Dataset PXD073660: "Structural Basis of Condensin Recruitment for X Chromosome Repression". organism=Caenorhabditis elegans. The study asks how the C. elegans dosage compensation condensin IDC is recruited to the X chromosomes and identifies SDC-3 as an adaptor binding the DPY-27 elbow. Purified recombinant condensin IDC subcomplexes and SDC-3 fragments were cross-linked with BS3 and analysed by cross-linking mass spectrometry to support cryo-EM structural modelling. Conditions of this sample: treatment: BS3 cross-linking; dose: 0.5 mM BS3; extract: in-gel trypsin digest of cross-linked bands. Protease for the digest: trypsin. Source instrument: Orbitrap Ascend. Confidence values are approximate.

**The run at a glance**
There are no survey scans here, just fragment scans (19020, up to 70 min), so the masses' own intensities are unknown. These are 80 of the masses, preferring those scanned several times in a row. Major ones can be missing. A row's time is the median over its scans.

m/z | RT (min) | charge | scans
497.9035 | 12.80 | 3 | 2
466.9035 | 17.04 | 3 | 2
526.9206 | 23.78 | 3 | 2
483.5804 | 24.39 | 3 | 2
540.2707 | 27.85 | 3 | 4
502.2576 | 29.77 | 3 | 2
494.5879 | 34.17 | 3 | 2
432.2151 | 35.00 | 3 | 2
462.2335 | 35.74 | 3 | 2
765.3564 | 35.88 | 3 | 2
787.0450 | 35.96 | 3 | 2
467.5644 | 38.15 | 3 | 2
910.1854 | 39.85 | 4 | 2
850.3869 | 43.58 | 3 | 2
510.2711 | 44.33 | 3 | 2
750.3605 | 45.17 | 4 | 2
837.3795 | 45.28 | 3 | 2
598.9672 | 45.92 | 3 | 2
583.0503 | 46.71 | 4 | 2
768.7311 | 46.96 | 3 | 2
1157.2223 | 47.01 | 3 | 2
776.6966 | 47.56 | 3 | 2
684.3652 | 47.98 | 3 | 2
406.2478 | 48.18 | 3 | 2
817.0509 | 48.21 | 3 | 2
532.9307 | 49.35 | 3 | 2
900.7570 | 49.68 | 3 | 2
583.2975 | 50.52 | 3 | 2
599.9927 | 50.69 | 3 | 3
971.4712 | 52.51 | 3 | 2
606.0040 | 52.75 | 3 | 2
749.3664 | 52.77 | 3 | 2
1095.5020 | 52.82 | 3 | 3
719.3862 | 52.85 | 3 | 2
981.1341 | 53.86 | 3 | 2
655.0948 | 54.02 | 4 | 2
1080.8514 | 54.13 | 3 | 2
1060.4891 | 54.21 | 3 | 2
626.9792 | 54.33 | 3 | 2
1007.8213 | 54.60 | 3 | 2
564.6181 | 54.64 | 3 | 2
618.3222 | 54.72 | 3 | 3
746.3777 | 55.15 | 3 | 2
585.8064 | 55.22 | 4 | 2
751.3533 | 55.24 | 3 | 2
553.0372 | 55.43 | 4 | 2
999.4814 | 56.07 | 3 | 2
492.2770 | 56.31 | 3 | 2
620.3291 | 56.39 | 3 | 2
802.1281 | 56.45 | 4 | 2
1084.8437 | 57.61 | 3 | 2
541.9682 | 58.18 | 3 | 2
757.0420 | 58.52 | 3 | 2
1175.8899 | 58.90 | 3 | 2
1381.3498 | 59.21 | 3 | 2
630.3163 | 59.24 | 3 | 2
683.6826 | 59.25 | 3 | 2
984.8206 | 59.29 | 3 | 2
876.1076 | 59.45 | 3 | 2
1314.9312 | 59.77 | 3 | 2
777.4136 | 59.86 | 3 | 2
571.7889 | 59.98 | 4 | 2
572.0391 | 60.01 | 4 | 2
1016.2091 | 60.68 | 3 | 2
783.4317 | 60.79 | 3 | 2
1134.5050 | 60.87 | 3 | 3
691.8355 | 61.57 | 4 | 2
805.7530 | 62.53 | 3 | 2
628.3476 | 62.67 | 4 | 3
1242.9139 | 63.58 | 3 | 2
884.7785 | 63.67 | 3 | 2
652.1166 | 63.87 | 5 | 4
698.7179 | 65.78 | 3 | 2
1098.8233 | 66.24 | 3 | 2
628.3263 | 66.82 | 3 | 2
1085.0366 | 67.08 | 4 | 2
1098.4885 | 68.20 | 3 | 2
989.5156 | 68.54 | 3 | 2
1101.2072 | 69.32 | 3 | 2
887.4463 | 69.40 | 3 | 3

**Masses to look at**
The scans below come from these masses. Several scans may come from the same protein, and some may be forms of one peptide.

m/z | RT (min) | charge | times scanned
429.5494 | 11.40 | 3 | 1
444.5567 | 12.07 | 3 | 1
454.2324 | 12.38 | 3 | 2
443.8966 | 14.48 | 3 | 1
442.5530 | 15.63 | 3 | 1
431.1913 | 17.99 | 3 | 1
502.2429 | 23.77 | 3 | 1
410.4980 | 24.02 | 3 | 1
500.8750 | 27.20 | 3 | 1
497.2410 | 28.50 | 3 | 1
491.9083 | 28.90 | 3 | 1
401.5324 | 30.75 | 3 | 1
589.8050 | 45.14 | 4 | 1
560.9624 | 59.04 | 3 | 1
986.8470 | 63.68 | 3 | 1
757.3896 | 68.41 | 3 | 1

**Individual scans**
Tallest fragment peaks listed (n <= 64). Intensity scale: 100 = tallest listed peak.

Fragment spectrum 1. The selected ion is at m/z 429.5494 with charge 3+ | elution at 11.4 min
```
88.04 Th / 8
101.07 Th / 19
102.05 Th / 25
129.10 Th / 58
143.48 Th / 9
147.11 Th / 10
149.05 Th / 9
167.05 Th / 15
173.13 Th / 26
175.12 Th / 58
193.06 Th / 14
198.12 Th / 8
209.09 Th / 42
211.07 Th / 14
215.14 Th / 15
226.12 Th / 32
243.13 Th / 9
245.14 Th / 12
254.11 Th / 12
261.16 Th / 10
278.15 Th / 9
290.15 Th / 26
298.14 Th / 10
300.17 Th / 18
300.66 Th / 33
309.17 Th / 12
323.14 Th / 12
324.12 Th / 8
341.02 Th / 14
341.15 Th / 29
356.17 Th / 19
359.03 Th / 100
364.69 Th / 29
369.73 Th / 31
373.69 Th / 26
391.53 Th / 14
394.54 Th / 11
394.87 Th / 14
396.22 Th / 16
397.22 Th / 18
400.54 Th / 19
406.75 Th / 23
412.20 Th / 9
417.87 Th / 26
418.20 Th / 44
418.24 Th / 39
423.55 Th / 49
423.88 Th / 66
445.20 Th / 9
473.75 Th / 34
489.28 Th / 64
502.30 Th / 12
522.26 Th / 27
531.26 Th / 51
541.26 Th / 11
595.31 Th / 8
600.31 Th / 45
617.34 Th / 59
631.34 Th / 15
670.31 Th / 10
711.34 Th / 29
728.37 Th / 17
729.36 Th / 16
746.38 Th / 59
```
Ion assignments: 88.04 D immonium; 101.07 Q immonium; 102.05 E immonium; 175.12 y1; 198.12 a2; 209.09 b2-NH3; 215.14 int IE-CO; 226.12 b2; 243.13 int IE; 245.14 y4^2; 290.15 y2; 300.17 y5-H2O^2; 300.66 y5-NH3^2; 309.17 y5^2; 323.14 b3-H2O; 324.12 b3-NH3; 341.15 b3; 364.69 y6-H2O^2; 373.69 y6^2; 418.24 y3; 423.55 parent-H2O^3; 423.88 parent-NH3^3; 473.75 y8^2; 489.28 y4; 522.26 y9-H2O^2; 531.26 y9^2; 541.26 b5; 595.31 y10^2; 600.31 y5-NH3; 617.34 y5; 670.31 b6; 728.37 y6-H2O; 729.36 y6-NH3; 746.38 y6
Plausible peptides:
1. N(-17.03)KDSIEQAKDR, highly likely, 90%
Source protein: Chromosome condensation protein dpy-27 (dpy-27, P48996)

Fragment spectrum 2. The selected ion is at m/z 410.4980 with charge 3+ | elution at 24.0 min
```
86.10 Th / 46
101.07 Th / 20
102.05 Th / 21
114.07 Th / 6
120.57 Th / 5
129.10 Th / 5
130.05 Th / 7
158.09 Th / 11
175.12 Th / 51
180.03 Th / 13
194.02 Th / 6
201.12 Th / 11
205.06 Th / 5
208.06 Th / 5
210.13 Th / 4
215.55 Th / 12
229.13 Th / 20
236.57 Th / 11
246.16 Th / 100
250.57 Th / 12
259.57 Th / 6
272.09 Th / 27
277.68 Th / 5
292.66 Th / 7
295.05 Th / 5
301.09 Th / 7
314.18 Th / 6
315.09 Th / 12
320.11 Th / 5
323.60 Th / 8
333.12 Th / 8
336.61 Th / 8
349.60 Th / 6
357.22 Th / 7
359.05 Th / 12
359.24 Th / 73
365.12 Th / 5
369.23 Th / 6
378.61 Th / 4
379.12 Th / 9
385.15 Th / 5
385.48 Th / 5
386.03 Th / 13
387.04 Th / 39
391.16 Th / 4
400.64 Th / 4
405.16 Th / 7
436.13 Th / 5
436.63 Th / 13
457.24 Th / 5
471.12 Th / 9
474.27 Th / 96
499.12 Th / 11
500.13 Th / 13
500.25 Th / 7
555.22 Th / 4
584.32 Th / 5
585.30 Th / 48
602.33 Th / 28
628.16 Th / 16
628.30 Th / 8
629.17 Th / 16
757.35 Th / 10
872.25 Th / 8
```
Ion assignments: 86.10 L/I immonium; 101.07 Q immonium; 158.09 y1-NH3; 175.12 y1; 205.06 b2; 229.13 y2-NH3; 246.16 y2; 292.66 y5-H2O^2; 333.12 b3; 359.24 y3; 457.24 y4-NH3; 474.27 y4; 584.32 y5-H2O; 585.30 y5-NH3; 602.33 y5; 628.16 b5
Plausible peptides:
1. M(+15.99)GQLEQDIAR + an iron(III) ion in place of three protons (+52.911 Da) (site open), highly likely, 90%
Source protein: Chromosome condensation protein dpy-27 (dpy-27, P48996)

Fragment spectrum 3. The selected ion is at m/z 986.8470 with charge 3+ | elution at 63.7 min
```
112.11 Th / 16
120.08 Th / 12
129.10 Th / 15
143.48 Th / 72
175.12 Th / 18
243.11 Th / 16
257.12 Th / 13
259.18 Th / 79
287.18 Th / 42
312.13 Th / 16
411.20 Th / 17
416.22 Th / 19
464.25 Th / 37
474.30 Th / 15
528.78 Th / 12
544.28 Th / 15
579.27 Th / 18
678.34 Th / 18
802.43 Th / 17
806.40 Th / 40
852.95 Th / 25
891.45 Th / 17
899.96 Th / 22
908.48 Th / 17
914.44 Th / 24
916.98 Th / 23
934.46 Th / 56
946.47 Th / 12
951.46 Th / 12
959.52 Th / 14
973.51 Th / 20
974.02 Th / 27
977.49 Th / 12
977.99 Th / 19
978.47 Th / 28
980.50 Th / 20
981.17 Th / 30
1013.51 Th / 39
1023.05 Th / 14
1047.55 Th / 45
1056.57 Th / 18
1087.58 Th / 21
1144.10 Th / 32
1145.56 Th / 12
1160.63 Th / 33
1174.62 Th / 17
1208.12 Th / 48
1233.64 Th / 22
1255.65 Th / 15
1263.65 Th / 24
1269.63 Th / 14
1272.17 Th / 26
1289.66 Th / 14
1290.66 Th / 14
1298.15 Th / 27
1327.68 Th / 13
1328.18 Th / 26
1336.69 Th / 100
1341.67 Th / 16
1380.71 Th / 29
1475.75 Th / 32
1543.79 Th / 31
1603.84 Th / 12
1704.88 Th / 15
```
Ion assignments: 120.08 F immonium; 175.12 y1; 243.11 int QN; 257.12 int QQ; 259.18 a2; 287.18 b2; 416.22 b3; 464.25 y4; 544.28 b4; 579.27 y5; 678.34 y6; 802.43 y13^2; 806.40 y7; 852.95 y14^2; 891.45 b14-NH3^2; 899.96 b14^2; 914.44 b7; 916.98 y15^2; 934.46 y8; 973.51 y16^2; 974.02 y16^2 isotope; 981.17 parent-NH3^3; 1013.51 b8; 1023.05 y17^2; 1047.55 y9; 1144.10 y19^2; 1160.63 y10; 1208.12 y20^2; 1263.65 y21-NH3^2; 1272.17 y21^2; 1327.68 y22-H2O^2; 1328.18 y22-NH3^2; 1336.69 y22^2; 1475.75 y12; 1603.84 y13; 1704.88 y14
Plausible peptides:
1. (+26.02)-FLEQQNQVLQTKWELLQQVDTSTR, more likely than not, 75%
Source protein: Keratin, type II cytoskeletal 1 (KRT1, P04264, Homo sapiens) (or a close relative), a common contaminant, if the peptide is right

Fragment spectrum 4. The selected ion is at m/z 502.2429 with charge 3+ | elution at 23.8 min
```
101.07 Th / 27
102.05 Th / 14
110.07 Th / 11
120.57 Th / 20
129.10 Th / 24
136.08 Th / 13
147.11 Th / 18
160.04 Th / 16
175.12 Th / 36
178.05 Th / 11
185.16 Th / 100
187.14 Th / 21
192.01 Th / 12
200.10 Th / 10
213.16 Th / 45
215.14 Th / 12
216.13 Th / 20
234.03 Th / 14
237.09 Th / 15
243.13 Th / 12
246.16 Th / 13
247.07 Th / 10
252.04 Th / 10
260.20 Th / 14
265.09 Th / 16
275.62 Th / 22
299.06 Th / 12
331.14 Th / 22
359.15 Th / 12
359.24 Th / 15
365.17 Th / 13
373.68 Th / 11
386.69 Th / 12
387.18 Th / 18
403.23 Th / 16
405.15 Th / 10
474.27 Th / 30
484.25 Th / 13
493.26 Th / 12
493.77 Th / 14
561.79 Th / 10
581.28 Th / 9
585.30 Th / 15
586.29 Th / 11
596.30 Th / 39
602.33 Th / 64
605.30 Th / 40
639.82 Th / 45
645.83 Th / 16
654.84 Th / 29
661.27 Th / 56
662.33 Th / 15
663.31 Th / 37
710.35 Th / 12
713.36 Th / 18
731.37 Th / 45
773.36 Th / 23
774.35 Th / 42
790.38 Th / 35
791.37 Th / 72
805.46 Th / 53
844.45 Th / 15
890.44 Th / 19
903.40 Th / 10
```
Ion assignments: 101.07 Q immonium; 102.05 E immonium; 175.12 y1; 246.16 y2; 331.14 b5^2; 359.24 y3; 474.27 y4; 585.30 y5-NH3; 602.33 y5; 661.27 b5; 710.35 b6-CH4SO; 713.36 y6-H2O; 731.37 y6; 774.35 b6; 844.45 y7; 903.40 b7
Plausible peptides:
1. (+57.02)-DRM(+15.99)GQLEQDIAR, about even, 40%
2. D(+57.02)RM(+15.99)GQLEQDIAR, less likely, 25%
Same sequence; the site is what is uncertain.
Source protein: Chromosome condensation protein dpy-27 (dpy-27, P48996), if the peptide is right

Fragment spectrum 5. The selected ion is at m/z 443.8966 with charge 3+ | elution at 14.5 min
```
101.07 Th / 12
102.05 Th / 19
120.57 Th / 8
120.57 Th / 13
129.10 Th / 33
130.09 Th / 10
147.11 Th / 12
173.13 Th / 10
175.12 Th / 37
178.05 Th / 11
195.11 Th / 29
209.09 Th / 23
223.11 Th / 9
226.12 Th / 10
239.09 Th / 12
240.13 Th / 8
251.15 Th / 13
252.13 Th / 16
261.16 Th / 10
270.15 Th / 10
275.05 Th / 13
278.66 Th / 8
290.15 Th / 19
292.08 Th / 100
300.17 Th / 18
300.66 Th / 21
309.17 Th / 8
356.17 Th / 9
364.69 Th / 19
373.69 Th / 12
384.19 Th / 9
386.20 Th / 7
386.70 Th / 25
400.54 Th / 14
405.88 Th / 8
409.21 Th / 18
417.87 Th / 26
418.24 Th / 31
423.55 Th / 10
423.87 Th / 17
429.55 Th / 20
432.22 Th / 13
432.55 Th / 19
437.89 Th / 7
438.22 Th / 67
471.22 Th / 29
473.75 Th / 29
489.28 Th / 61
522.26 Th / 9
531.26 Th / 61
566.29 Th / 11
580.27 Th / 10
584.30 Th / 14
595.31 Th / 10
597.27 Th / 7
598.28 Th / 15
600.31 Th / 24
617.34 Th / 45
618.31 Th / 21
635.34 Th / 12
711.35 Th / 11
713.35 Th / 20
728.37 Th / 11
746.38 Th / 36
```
Relative to scan 1, the neutral mass is about 43.04 Da heavier. Recurring here: scan 1's y4, y5, y5^2, y6, y6^2, y8^2, y9^2 and y10^2. Moved by the same mass: that scan's b3 to 384.19, b5 to 584.30, b6 to 713.35.
Ion assignments: 101.07 Q immonium; 102.05 E immonium; 175.12 y1; 251.15 b2-H2O; 252.13 b2-NH3; 290.15 y2; 300.17 y5-H2O^2; 300.66 y5-NH3^2; 309.17 y5^2; 364.69 y6-H2O^2; 373.69 y6^2; 384.19 b3; 418.24 y3; 437.89 parent-H2O^3; 438.22 parent-NH3^3; 471.22 b4; 473.75 y8^2; 489.28 y4; 522.26 y9-H2O^2; 531.26 y9^2; 566.29 b5-H2O; 584.30 b5; 595.31 y10^2; 600.31 y5-NH3; 617.34 y5; 713.35 b6; 728.37 y6-H2O; 746.38 y6
Plausible peptides:
1. (+26.02)-NKDSIEQAKDR, highly likely, 90%
Source protein: Chromosome condensation protein dpy-27 (dpy-27, P48996)

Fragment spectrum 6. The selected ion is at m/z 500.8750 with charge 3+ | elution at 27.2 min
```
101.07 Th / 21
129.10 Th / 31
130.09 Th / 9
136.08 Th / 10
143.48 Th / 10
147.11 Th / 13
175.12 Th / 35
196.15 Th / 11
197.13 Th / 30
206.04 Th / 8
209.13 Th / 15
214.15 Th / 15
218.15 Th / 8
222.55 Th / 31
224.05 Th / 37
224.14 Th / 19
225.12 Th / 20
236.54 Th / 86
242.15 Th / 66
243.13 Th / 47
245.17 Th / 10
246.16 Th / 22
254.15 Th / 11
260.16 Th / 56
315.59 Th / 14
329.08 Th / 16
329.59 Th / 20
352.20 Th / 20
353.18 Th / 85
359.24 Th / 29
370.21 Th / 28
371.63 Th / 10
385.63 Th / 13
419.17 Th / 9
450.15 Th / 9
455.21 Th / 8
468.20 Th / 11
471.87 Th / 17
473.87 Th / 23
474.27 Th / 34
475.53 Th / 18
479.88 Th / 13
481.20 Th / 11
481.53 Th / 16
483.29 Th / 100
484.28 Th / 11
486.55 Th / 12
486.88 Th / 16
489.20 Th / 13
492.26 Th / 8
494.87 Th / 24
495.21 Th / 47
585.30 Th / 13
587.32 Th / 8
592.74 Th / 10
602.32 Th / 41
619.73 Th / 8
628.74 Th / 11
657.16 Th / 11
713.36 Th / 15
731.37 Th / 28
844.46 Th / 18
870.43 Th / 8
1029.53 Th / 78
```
Relative to scan 2, this peptide measures about 271.13 Da heavier. The peaks in common include scan 2's y1, y2, y3, y4 and y5.
Ion assignments: 101.07 Q immonium; 175.12 y1; 236.54 b3^2; 246.16 y2; 329.08 b5^2; 359.24 y3; 385.63 b6^2; 450.15 b7^2; 474.27 y4; 494.87 parent-H2O^3; 585.30 y5-NH3; 602.32 y5; 657.16 b5; 713.36 y6-H2O; 731.37 y6; 844.46 y7; 1029.53 y9
Plausible peptides:
1. DRM(+15.99)GQLEQDIAR plus an iron(III) ion in place of three protons (+52.911 Da), site not determined, highly likely, 90%
Source protein: Chromosome condensation protein dpy-27 (dpy-27, P48996)

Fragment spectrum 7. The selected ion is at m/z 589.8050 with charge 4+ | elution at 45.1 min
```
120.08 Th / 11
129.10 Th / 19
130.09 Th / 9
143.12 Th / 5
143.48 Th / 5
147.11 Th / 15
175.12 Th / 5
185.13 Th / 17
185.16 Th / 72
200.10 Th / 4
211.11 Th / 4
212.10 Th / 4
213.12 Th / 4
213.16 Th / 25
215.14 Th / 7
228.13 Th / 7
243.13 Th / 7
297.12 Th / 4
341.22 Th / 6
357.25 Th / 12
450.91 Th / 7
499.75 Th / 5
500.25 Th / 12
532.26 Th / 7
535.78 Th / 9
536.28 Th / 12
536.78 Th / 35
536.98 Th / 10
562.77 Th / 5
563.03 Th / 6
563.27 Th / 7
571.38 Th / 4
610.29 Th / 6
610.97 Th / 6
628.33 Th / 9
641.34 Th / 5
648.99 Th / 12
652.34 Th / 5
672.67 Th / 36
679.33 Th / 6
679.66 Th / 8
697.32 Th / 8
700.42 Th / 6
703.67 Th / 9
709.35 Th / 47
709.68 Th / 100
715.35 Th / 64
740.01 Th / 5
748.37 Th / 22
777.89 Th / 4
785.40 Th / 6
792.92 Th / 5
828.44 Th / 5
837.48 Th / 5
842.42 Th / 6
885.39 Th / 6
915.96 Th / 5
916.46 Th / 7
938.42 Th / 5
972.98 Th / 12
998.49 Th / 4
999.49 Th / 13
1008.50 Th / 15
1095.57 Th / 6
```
Ion assignments: 120.08 F immonium; 129.10 y1-H2O; 130.09 y1-NH3; 147.11 y1; 185.16 a2; 200.10 int QA; 213.16 b2; 215.14 int TL; 228.13 int VQ; 341.22 b3; 357.25 y3; 571.38 y5; 610.97 y15^3; 641.34 y11^2; 648.99 y16^3; 672.67 y17^3; 700.42 y6; 715.35 y18^3; 748.37 y19^3; 785.40 y13^2; 837.48 y7; 842.42 y14^2; 915.96 y15^2; 916.46 y15^2 isotope; 972.98 y16^2; 999.49 y17-H2O^2; 1008.50 y17^2; 1095.57 y9
Plausible peptides:
1. IVQANFNC(+57.02)KSVEEHETLPLK, almost certain, 99%
Source protein: Zinc finger protein sdc-3 (sdc-3, P34706)

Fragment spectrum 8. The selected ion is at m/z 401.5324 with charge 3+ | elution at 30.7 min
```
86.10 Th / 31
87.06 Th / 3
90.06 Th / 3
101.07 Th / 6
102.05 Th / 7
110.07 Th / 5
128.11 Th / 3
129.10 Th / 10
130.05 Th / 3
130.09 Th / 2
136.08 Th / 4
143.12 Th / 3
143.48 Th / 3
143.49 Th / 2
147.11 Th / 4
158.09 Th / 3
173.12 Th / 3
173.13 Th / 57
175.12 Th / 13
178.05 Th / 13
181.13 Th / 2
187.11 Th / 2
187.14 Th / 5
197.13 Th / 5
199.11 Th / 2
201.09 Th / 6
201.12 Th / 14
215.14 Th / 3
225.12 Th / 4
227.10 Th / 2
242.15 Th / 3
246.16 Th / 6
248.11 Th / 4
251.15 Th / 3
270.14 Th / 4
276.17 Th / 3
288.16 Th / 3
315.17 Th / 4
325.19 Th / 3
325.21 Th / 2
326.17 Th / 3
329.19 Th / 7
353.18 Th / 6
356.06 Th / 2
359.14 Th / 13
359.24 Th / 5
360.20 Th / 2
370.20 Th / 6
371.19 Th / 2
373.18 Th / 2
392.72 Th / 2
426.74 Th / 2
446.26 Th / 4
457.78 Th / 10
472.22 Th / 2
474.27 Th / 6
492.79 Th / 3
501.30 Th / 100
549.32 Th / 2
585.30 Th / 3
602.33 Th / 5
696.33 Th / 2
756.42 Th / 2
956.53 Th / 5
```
Compared with scan 2, the neutral mass is about 26.90 Da lighter. Recurring here: that scan's y1, y2, y3, y4 and y5.
Ion assignments: 86.10 L/I immonium; 101.07 Q immonium; 102.05 E immonium; 158.09 y1-NH3; 175.12 y1; 246.16 y2; 359.14 b3; 359.24 y3; 472.22 b4; 474.27 y4; 585.30 y5-NH3; 602.33 y5
Plausible peptides:
1. (+26.02)-M(+15.99)GQLEQDIAR, highly likely, 85%
Source protein: Chromosome condensation protein dpy-27 (dpy-27, P48996)

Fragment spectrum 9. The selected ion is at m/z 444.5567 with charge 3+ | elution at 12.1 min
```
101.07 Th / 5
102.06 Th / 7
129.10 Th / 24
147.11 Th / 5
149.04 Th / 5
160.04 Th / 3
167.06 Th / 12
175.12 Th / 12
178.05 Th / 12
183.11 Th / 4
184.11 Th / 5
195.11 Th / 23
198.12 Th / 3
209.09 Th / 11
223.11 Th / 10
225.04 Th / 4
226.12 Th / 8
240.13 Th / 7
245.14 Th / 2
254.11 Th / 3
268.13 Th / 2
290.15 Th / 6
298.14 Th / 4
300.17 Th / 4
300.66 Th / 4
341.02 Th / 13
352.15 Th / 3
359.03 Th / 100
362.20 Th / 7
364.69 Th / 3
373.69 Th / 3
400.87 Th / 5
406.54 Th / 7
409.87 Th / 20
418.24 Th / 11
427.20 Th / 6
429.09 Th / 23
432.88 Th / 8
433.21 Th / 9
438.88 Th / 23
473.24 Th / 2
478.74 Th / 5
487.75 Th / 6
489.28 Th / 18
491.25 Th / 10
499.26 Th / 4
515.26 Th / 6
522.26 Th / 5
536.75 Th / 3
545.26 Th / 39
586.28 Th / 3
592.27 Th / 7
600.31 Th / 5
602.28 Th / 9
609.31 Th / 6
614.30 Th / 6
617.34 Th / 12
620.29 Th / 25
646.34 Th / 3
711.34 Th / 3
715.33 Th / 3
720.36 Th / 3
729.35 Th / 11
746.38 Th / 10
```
Compared with scan 5, this peptide measures about 1.98 Da heavier. The peaks in common include scan 5's y1, y2, y3, y4, y5, y6 and y6^2. Moved by the same mass: scan 5's b5 to 586.28, b6 to 715.33.
Ion assignments: 101.07 Q immonium; 102.06 E immonium; 175.12 y1; 226.12 b2-NH3; 245.14 y4^2; 290.15 y2; 300.17 y5-H2O^2; 300.66 y5-NH3^2; 364.69 y6-H2O^2; 373.69 y6^2; 406.54 y10^3; 418.24 y3; 438.88 parent-NH3^3; 478.74 y8-H2O^2; 487.75 y8^2; 489.28 y4; 536.75 y9-NH3^2; 545.26 y9^2; 586.28 b5; 600.31 y5-NH3; 609.31 y10^2; 617.34 y5; 715.33 b6; 729.35 y6-NH3; 746.38 y6
Plausible peptides:
1. NKDS(+27.99)IEQAKDR, highly likely, 85%
Source protein: Chromosome condensation protein dpy-27 (dpy-27, P48996)

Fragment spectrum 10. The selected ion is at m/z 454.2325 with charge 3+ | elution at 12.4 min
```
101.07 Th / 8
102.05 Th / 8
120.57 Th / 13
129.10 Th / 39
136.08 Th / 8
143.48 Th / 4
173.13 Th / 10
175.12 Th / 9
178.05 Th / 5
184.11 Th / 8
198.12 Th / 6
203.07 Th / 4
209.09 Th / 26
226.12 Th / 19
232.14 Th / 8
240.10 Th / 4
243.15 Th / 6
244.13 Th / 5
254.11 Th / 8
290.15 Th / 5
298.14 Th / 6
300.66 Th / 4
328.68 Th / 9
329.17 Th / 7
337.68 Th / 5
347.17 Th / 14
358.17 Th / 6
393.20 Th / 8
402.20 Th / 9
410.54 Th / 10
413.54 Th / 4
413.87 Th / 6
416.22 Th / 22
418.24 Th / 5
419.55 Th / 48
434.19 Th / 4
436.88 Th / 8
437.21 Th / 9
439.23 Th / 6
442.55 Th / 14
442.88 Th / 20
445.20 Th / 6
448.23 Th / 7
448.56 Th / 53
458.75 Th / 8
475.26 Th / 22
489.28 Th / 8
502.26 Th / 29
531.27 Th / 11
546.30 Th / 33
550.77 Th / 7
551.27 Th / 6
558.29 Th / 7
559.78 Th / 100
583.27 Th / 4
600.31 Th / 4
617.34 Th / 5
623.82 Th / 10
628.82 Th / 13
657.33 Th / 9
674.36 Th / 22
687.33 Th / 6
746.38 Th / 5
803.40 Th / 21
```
Ion assignments: 101.07 Q immonium; 102.05 E immonium; 175.12 y1; 203.07 int DS; 226.12 b2-NH3; 243.15 b2; 244.13 int KD; 328.68 y5-H2O^2; 329.17 y5-NH3^2; 337.68 y5^2; 347.17 y2; 358.17 b3; 393.20 y6-H2O^2; 402.20 y6^2; 416.22 y10^3; 445.20 b4; 448.23 parent-H2O^3; 448.56 parent-NH3^3; 458.75 y7^2; 475.26 y3; 502.26 y8^2; 546.30 y4; 550.77 y9-H2O^2; 551.27 y9-NH3^2; 558.29 b5; 559.78 y9^2; 623.82 y10^2; 657.33 y5-NH3; 674.36 y5; 687.33 b6; 803.40 y6
Plausible peptides:
1. NKDSIEQAKD(+57.02)R, about even, 40%
2. NKDSIEQAK(+57.02)DR, less likely, 35%
Same sequence; the site is what is uncertain.
Source protein: Chromosome condensation protein dpy-27 (dpy-27, P48996), if the peptide is right

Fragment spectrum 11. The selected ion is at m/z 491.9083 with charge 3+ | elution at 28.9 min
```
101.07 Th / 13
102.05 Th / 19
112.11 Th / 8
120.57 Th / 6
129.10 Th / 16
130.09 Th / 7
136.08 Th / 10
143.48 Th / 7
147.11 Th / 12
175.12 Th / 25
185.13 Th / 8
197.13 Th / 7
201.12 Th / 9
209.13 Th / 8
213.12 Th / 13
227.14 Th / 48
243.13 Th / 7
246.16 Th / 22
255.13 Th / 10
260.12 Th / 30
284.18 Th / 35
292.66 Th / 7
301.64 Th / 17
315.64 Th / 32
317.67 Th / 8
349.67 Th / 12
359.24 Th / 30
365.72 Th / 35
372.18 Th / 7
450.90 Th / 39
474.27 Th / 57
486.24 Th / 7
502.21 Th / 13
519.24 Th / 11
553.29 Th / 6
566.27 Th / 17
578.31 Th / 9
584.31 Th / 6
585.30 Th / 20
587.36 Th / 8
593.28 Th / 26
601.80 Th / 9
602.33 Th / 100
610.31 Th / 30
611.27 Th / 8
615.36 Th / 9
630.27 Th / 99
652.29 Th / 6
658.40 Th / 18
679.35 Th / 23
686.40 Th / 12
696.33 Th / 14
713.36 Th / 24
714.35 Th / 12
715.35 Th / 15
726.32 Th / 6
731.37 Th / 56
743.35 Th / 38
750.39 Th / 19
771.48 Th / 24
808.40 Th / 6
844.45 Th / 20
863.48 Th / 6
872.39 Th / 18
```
Against scan 8, the neutral mass is about 271.13 Da heavier. Shared peaks include scan 8's y1, y2, y3, y4 and y5. Moved by the same mass: that scan's b3 to 630.27 (b5 here), b4 to 743.35 (b6 here).
Ion assignments: 101.07 Q immonium; 102.05 E immonium; 175.12 y1; 185.13 int IA; 243.13 int LE; 246.16 y2; 292.66 y5-H2O^2; 315.64 b5^2; 359.24 y3; 372.18 b6^2; 474.27 y4; 502.21 b4; 566.27 b5-CH4SO; 584.31 y5-H2O; 585.30 y5-NH3; 602.33 y5; 630.27 b5; 679.35 b6-CH4SO; 713.36 y6-H2O; 715.35 a6; 726.32 b6-NH3; 731.37 y6; 743.35 b6; 844.45 y7; 872.39 b7
Plausible peptides:
1. (+26.02)-DRM(+15.99)GQLEQDIAR, more likely than not, 80%
Source protein: Chromosome condensation protein dpy-27 (dpy-27, P48996), if the peptide is right

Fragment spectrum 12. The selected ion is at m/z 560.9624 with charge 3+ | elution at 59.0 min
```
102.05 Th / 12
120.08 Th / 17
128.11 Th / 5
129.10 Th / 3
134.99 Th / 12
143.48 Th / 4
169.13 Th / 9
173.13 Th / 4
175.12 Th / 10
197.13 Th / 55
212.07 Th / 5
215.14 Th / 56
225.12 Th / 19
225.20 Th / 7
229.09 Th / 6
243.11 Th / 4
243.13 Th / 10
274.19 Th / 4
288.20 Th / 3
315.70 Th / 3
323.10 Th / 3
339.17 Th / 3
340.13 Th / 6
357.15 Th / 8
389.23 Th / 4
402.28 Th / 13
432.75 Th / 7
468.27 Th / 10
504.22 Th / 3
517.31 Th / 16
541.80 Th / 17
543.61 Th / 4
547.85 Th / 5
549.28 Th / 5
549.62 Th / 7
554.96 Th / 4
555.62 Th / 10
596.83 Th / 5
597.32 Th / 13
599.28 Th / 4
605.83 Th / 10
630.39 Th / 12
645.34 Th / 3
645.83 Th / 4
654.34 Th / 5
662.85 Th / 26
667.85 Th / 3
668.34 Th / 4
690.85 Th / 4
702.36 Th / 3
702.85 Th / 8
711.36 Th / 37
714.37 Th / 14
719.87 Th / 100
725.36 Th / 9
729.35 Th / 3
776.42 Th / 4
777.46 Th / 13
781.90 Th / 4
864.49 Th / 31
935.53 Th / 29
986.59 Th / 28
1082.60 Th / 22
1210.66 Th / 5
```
Ion assignments: 102.05 a1; 120.08 F immonium; 175.12 y1; 215.14 a2; 225.12 b2-H2O; 229.09 int NN; 243.11 int NQ; 243.13 b2; 274.19 y2; 315.70 y5^2; 339.17 b3-H2O; 357.15 int NNQ; 389.23 y6^2; 402.28 y3; 432.75 y7^2; 468.27 y8^2; 504.22 int NNQF; 517.31 y4; 541.80 y9^2; 554.96 parent-H2O^3; 596.83 y10-H2O^2; 597.32 y10-NH3^2; 599.28 b5; 605.83 y10^2; 630.39 y5; 654.34 y11-NH3^2; 662.85 y11^2; 711.36 y12-NH3^2; 719.87 y12^2; 776.42 y13^2; 777.46 y6; 864.49 y7; 935.53 y8; 1082.60 y9; 1210.66 y10
Plausible peptides:
1. (+42.01)-SLNNQFASFIDKVR, highly likely, 85%
Source protein: Keratin, type II cytoskeletal 1 (KRT1, P04264, Homo sapiens) (or a close relative), a common contaminant

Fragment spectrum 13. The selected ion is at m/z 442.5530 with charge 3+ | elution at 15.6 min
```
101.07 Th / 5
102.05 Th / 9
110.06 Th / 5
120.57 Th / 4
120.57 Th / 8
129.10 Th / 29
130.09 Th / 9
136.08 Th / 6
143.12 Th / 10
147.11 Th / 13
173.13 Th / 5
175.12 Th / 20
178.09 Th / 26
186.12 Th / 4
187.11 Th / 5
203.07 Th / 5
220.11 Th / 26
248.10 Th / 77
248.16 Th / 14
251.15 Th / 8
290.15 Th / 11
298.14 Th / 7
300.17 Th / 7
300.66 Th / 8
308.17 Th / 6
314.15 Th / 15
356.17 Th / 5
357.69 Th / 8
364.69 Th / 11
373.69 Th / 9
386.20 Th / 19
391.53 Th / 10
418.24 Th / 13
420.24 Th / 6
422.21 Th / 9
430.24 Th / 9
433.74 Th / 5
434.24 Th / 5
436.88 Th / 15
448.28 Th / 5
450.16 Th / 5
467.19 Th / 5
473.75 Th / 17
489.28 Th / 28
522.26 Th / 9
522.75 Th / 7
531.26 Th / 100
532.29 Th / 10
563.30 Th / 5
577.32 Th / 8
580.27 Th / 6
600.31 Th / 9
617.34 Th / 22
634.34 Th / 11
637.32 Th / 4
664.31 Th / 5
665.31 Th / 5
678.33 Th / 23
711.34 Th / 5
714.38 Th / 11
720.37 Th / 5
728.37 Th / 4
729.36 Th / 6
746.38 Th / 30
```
Against scan 5, this peptide measures about 4.03 Da lighter. Recurring here: scan 5's y1, y2, y3, y4, y5, y6, y6^2 and y8^2. Moved by the same mass: that scan's b4 to 467.19, b5 to 580.27.
Ion assignments: 101.07 Q immonium; 102.05 E immonium; 175.12 y1; 290.15 y2; 300.17 y5-H2O^2; 300.66 y5-NH3^2; 364.69 y6-H2O^2; 373.69 y6^2; 418.24 y3; 430.24 y7^2; 436.88 parent-NH3^3; 450.16 b4-NH3; 467.19 b4; 473.75 y8^2; 489.28 y4; 580.27 b5; 600.31 y5-NH3; 617.34 y5; 728.37 y6-H2O; 729.36 y6-NH3; 746.38 y6
Plausible peptides:
1. NKDSIEQAKDR and a sodium ion in place of a proton (+21.982 Da), position not fixed by the fragments, highly likely, 90%
Source protein: Chromosome condensation protein dpy-27 (dpy-27, P48996)

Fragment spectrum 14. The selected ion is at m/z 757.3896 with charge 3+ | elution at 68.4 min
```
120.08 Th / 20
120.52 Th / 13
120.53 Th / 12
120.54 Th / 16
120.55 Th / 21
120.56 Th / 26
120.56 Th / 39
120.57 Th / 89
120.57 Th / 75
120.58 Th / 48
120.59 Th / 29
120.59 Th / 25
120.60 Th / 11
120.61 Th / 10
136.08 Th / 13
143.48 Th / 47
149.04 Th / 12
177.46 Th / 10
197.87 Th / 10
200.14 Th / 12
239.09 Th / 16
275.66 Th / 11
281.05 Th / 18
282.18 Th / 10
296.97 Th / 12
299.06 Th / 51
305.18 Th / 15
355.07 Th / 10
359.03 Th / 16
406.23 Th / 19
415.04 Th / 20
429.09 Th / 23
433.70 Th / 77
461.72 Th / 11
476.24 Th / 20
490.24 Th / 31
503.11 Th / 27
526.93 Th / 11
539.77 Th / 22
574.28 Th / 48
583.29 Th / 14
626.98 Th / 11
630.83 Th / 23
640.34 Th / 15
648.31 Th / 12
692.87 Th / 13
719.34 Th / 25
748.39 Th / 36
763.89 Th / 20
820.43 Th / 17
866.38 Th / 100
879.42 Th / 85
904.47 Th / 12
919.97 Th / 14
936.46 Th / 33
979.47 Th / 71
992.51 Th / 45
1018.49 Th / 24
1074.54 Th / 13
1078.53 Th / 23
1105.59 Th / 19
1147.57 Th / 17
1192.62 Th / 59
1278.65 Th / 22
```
Ion assignments: 136.08 Y immonium; 200.14 y2-H2O; 305.18 y3; 406.23 y4; 433.70 b7^2; 490.24 b8^2; 539.77 b9^2; 574.28 b10-H2O^2; 583.29 b10^2; 630.83 b11-H2O^2; 648.31 b5; 719.34 b6; 748.39 y7; 866.38 b7; 879.42 y8; 979.47 b8; 992.51 y9; 1018.49 b18-NH3^2; 1078.53 b9; 1105.59 y10; 1147.57 b10-H2O; 1192.62 y11; 1278.65 b11
Plausible peptides:
1. GVRD(+57.02)YAM(+15.99)IVSLLMNEVTSAK, about even, 50%
2. (+57.02)-GVRDYAM(+15.99)IVSLLMNEVTSAK, less likely, 20%
Same sequence; the site is what is uncertain.
Source protein: Chromosome condensation protein dpy-27 (dpy-27, P48996), if the peptide is right

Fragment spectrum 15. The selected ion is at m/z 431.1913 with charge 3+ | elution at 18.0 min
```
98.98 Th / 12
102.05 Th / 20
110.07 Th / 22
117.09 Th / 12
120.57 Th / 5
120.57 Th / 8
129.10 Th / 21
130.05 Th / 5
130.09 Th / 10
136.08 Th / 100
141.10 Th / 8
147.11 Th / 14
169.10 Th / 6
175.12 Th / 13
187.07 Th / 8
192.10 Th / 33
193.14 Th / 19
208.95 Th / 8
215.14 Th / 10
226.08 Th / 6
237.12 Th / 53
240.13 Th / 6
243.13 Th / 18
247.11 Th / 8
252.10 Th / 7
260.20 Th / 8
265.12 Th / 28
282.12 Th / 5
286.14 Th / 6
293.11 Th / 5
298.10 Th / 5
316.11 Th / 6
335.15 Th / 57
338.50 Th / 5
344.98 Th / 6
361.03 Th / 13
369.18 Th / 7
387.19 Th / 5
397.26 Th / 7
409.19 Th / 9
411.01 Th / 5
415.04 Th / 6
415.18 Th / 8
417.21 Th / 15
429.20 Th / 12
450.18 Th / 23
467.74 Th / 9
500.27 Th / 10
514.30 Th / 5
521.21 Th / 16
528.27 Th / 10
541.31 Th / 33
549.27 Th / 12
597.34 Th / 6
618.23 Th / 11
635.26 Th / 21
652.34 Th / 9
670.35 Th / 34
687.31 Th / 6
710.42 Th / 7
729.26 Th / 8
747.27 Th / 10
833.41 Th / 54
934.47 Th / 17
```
Ion assignments: 102.05 E immonium; 175.12 y1; 215.14 a2; 243.13 b2; 286.14 int EGV; 298.10 int EEG-H2O; 316.11 int EEG; 335.15 y2; 415.18 int EEGV; 429.20 b4; 450.18 y3; 500.27 a5; 521.21 y4; 528.27 b5; 618.23 y5-NH3; 635.26 y5; 747.27 y6-NH3
Plausible peptides:
1. IEEGVENADC(+57.02)R, almost certain, 99%
Source protein: Zinc finger protein sdc-3 (sdc-3, P34706)

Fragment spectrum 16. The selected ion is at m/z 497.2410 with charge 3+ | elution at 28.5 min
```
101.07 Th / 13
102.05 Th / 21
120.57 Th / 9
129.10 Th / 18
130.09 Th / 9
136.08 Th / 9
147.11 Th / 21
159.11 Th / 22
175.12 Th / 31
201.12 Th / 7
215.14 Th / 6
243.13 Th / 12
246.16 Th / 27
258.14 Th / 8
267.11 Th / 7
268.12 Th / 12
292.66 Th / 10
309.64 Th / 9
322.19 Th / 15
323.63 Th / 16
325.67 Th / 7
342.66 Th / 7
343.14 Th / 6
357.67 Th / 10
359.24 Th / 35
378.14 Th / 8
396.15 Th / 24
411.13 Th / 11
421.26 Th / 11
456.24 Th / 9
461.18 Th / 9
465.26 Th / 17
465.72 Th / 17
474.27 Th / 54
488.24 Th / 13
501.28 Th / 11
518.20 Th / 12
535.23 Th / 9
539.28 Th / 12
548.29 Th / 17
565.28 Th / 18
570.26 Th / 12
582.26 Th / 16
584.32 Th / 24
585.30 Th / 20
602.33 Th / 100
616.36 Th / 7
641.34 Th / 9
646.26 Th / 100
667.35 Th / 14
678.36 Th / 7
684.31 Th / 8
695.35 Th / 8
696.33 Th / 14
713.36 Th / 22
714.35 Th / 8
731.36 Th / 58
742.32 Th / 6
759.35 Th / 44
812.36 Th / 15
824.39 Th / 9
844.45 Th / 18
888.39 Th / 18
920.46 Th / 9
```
Against scan 6, this peptide measures about 10.90 Da lighter. Shared peaks include scan 6's y1, y2, y3, y4, y5, y6 and y7. Shifted by that mass, divided by the ion's charge: that scan's b5 to 646.26, b5^2 to 323.63.
Ion assignments: 101.07 Q immonium; 102.05 E immonium; 175.12 y1; 215.14 int LE-CO; 243.13 int LE; 246.16 y2; 292.66 y5-H2O^2; 323.63 b5^2; 359.24 y3; 461.18 b3; 474.27 y4; 518.20 b4; 582.26 b5-CH4SO; 584.32 y5-H2O; 585.30 y5-NH3; 602.33 y5; 646.26 b5; 695.35 b6-CH4SO; 713.36 y6-H2O; 731.36 y6; 742.32 b6-NH3; 759.35 b6; 824.39 b7-CH4SO; 844.45 y7; 888.39 b7
Plausible peptides:
1. (+42.01)-DRM(+15.99)GQLEQDIAR, highly likely, 85%
Source protein: Chromosome condensation protein dpy-27 (dpy-27, P48996)

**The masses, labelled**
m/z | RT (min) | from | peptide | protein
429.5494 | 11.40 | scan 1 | N(-17.03)KDSIEQAKDR | dpy-27
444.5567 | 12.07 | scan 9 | NKDS(+27.99)IEQAKDR | dpy-27
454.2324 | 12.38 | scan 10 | NKDSIEQAKD(+57.02)R (only a guess) | dpy-27, if the peptide is right
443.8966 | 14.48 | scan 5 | (+26.02)-NKDSIEQAKDR | dpy-27
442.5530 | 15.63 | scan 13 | NKDSIEQAKDR + a sodium ion in place of a proton (+21.982 Da) (site open) | dpy-27
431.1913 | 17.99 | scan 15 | IEEGVENADC(+57.02)R | sdc-3
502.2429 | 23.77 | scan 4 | (+57.02)-DRM(+15.99)GQLEQDIAR (only a guess) | dpy-27, if the peptide is right
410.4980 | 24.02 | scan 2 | M(+15.99)GQLEQDIAR with an iron(III) ion in place of three protons (+52.911 Da) (unlocalised) | dpy-27
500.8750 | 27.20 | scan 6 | DRM(+15.99)GQLEQDIAR plus an iron(III) ion in place of three protons (+52.911 Da), site not determined | dpy-27
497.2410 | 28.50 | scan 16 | (+42.01)-DRM(+15.99)GQLEQDIAR | dpy-27
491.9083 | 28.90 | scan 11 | (+26.02)-DRM(+15.99)GQLEQDIAR (uncertain) | dpy-27, if the peptide is right
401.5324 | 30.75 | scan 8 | (+26.02)-M(+15.99)GQLEQDIAR | dpy-27
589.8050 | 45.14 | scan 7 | IVQANFNC(+57.02)KSVEEHETLPLK | sdc-3
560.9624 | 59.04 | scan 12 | (+42.01)-SLNNQFASFIDKVR | KRT1 of Homo sapiens (or a close relative), a contaminant
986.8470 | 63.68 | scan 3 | (+26.02)-FLEQQNQVLQTKWELLQQVDTSTR (uncertain) | KRT1 of Homo sapiens (or a close relative), a contaminant, if the peptide is right
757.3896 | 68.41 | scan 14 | GVRD(+57.02)YAM(+15.99)IVSLLMNEVTSAK (uncertain) | dpy-27, if the peptide is right

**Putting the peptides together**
- Scans 1, 2, 5, 6, 8, 9, 13 and 16: 3 peptides of Chromosome condensation protein dpy-27 (dpy-27, P48996). These scans cover residues 914-934 of its 1469 residues. Scans 4, 10, 11 and 14 may belong here too.
- Scans 7 and 15: 2 peptides of Zinc finger protein sdc-3 (sdc-3, P34706). These scans cover residues 1768-1798 of its 2150 residues.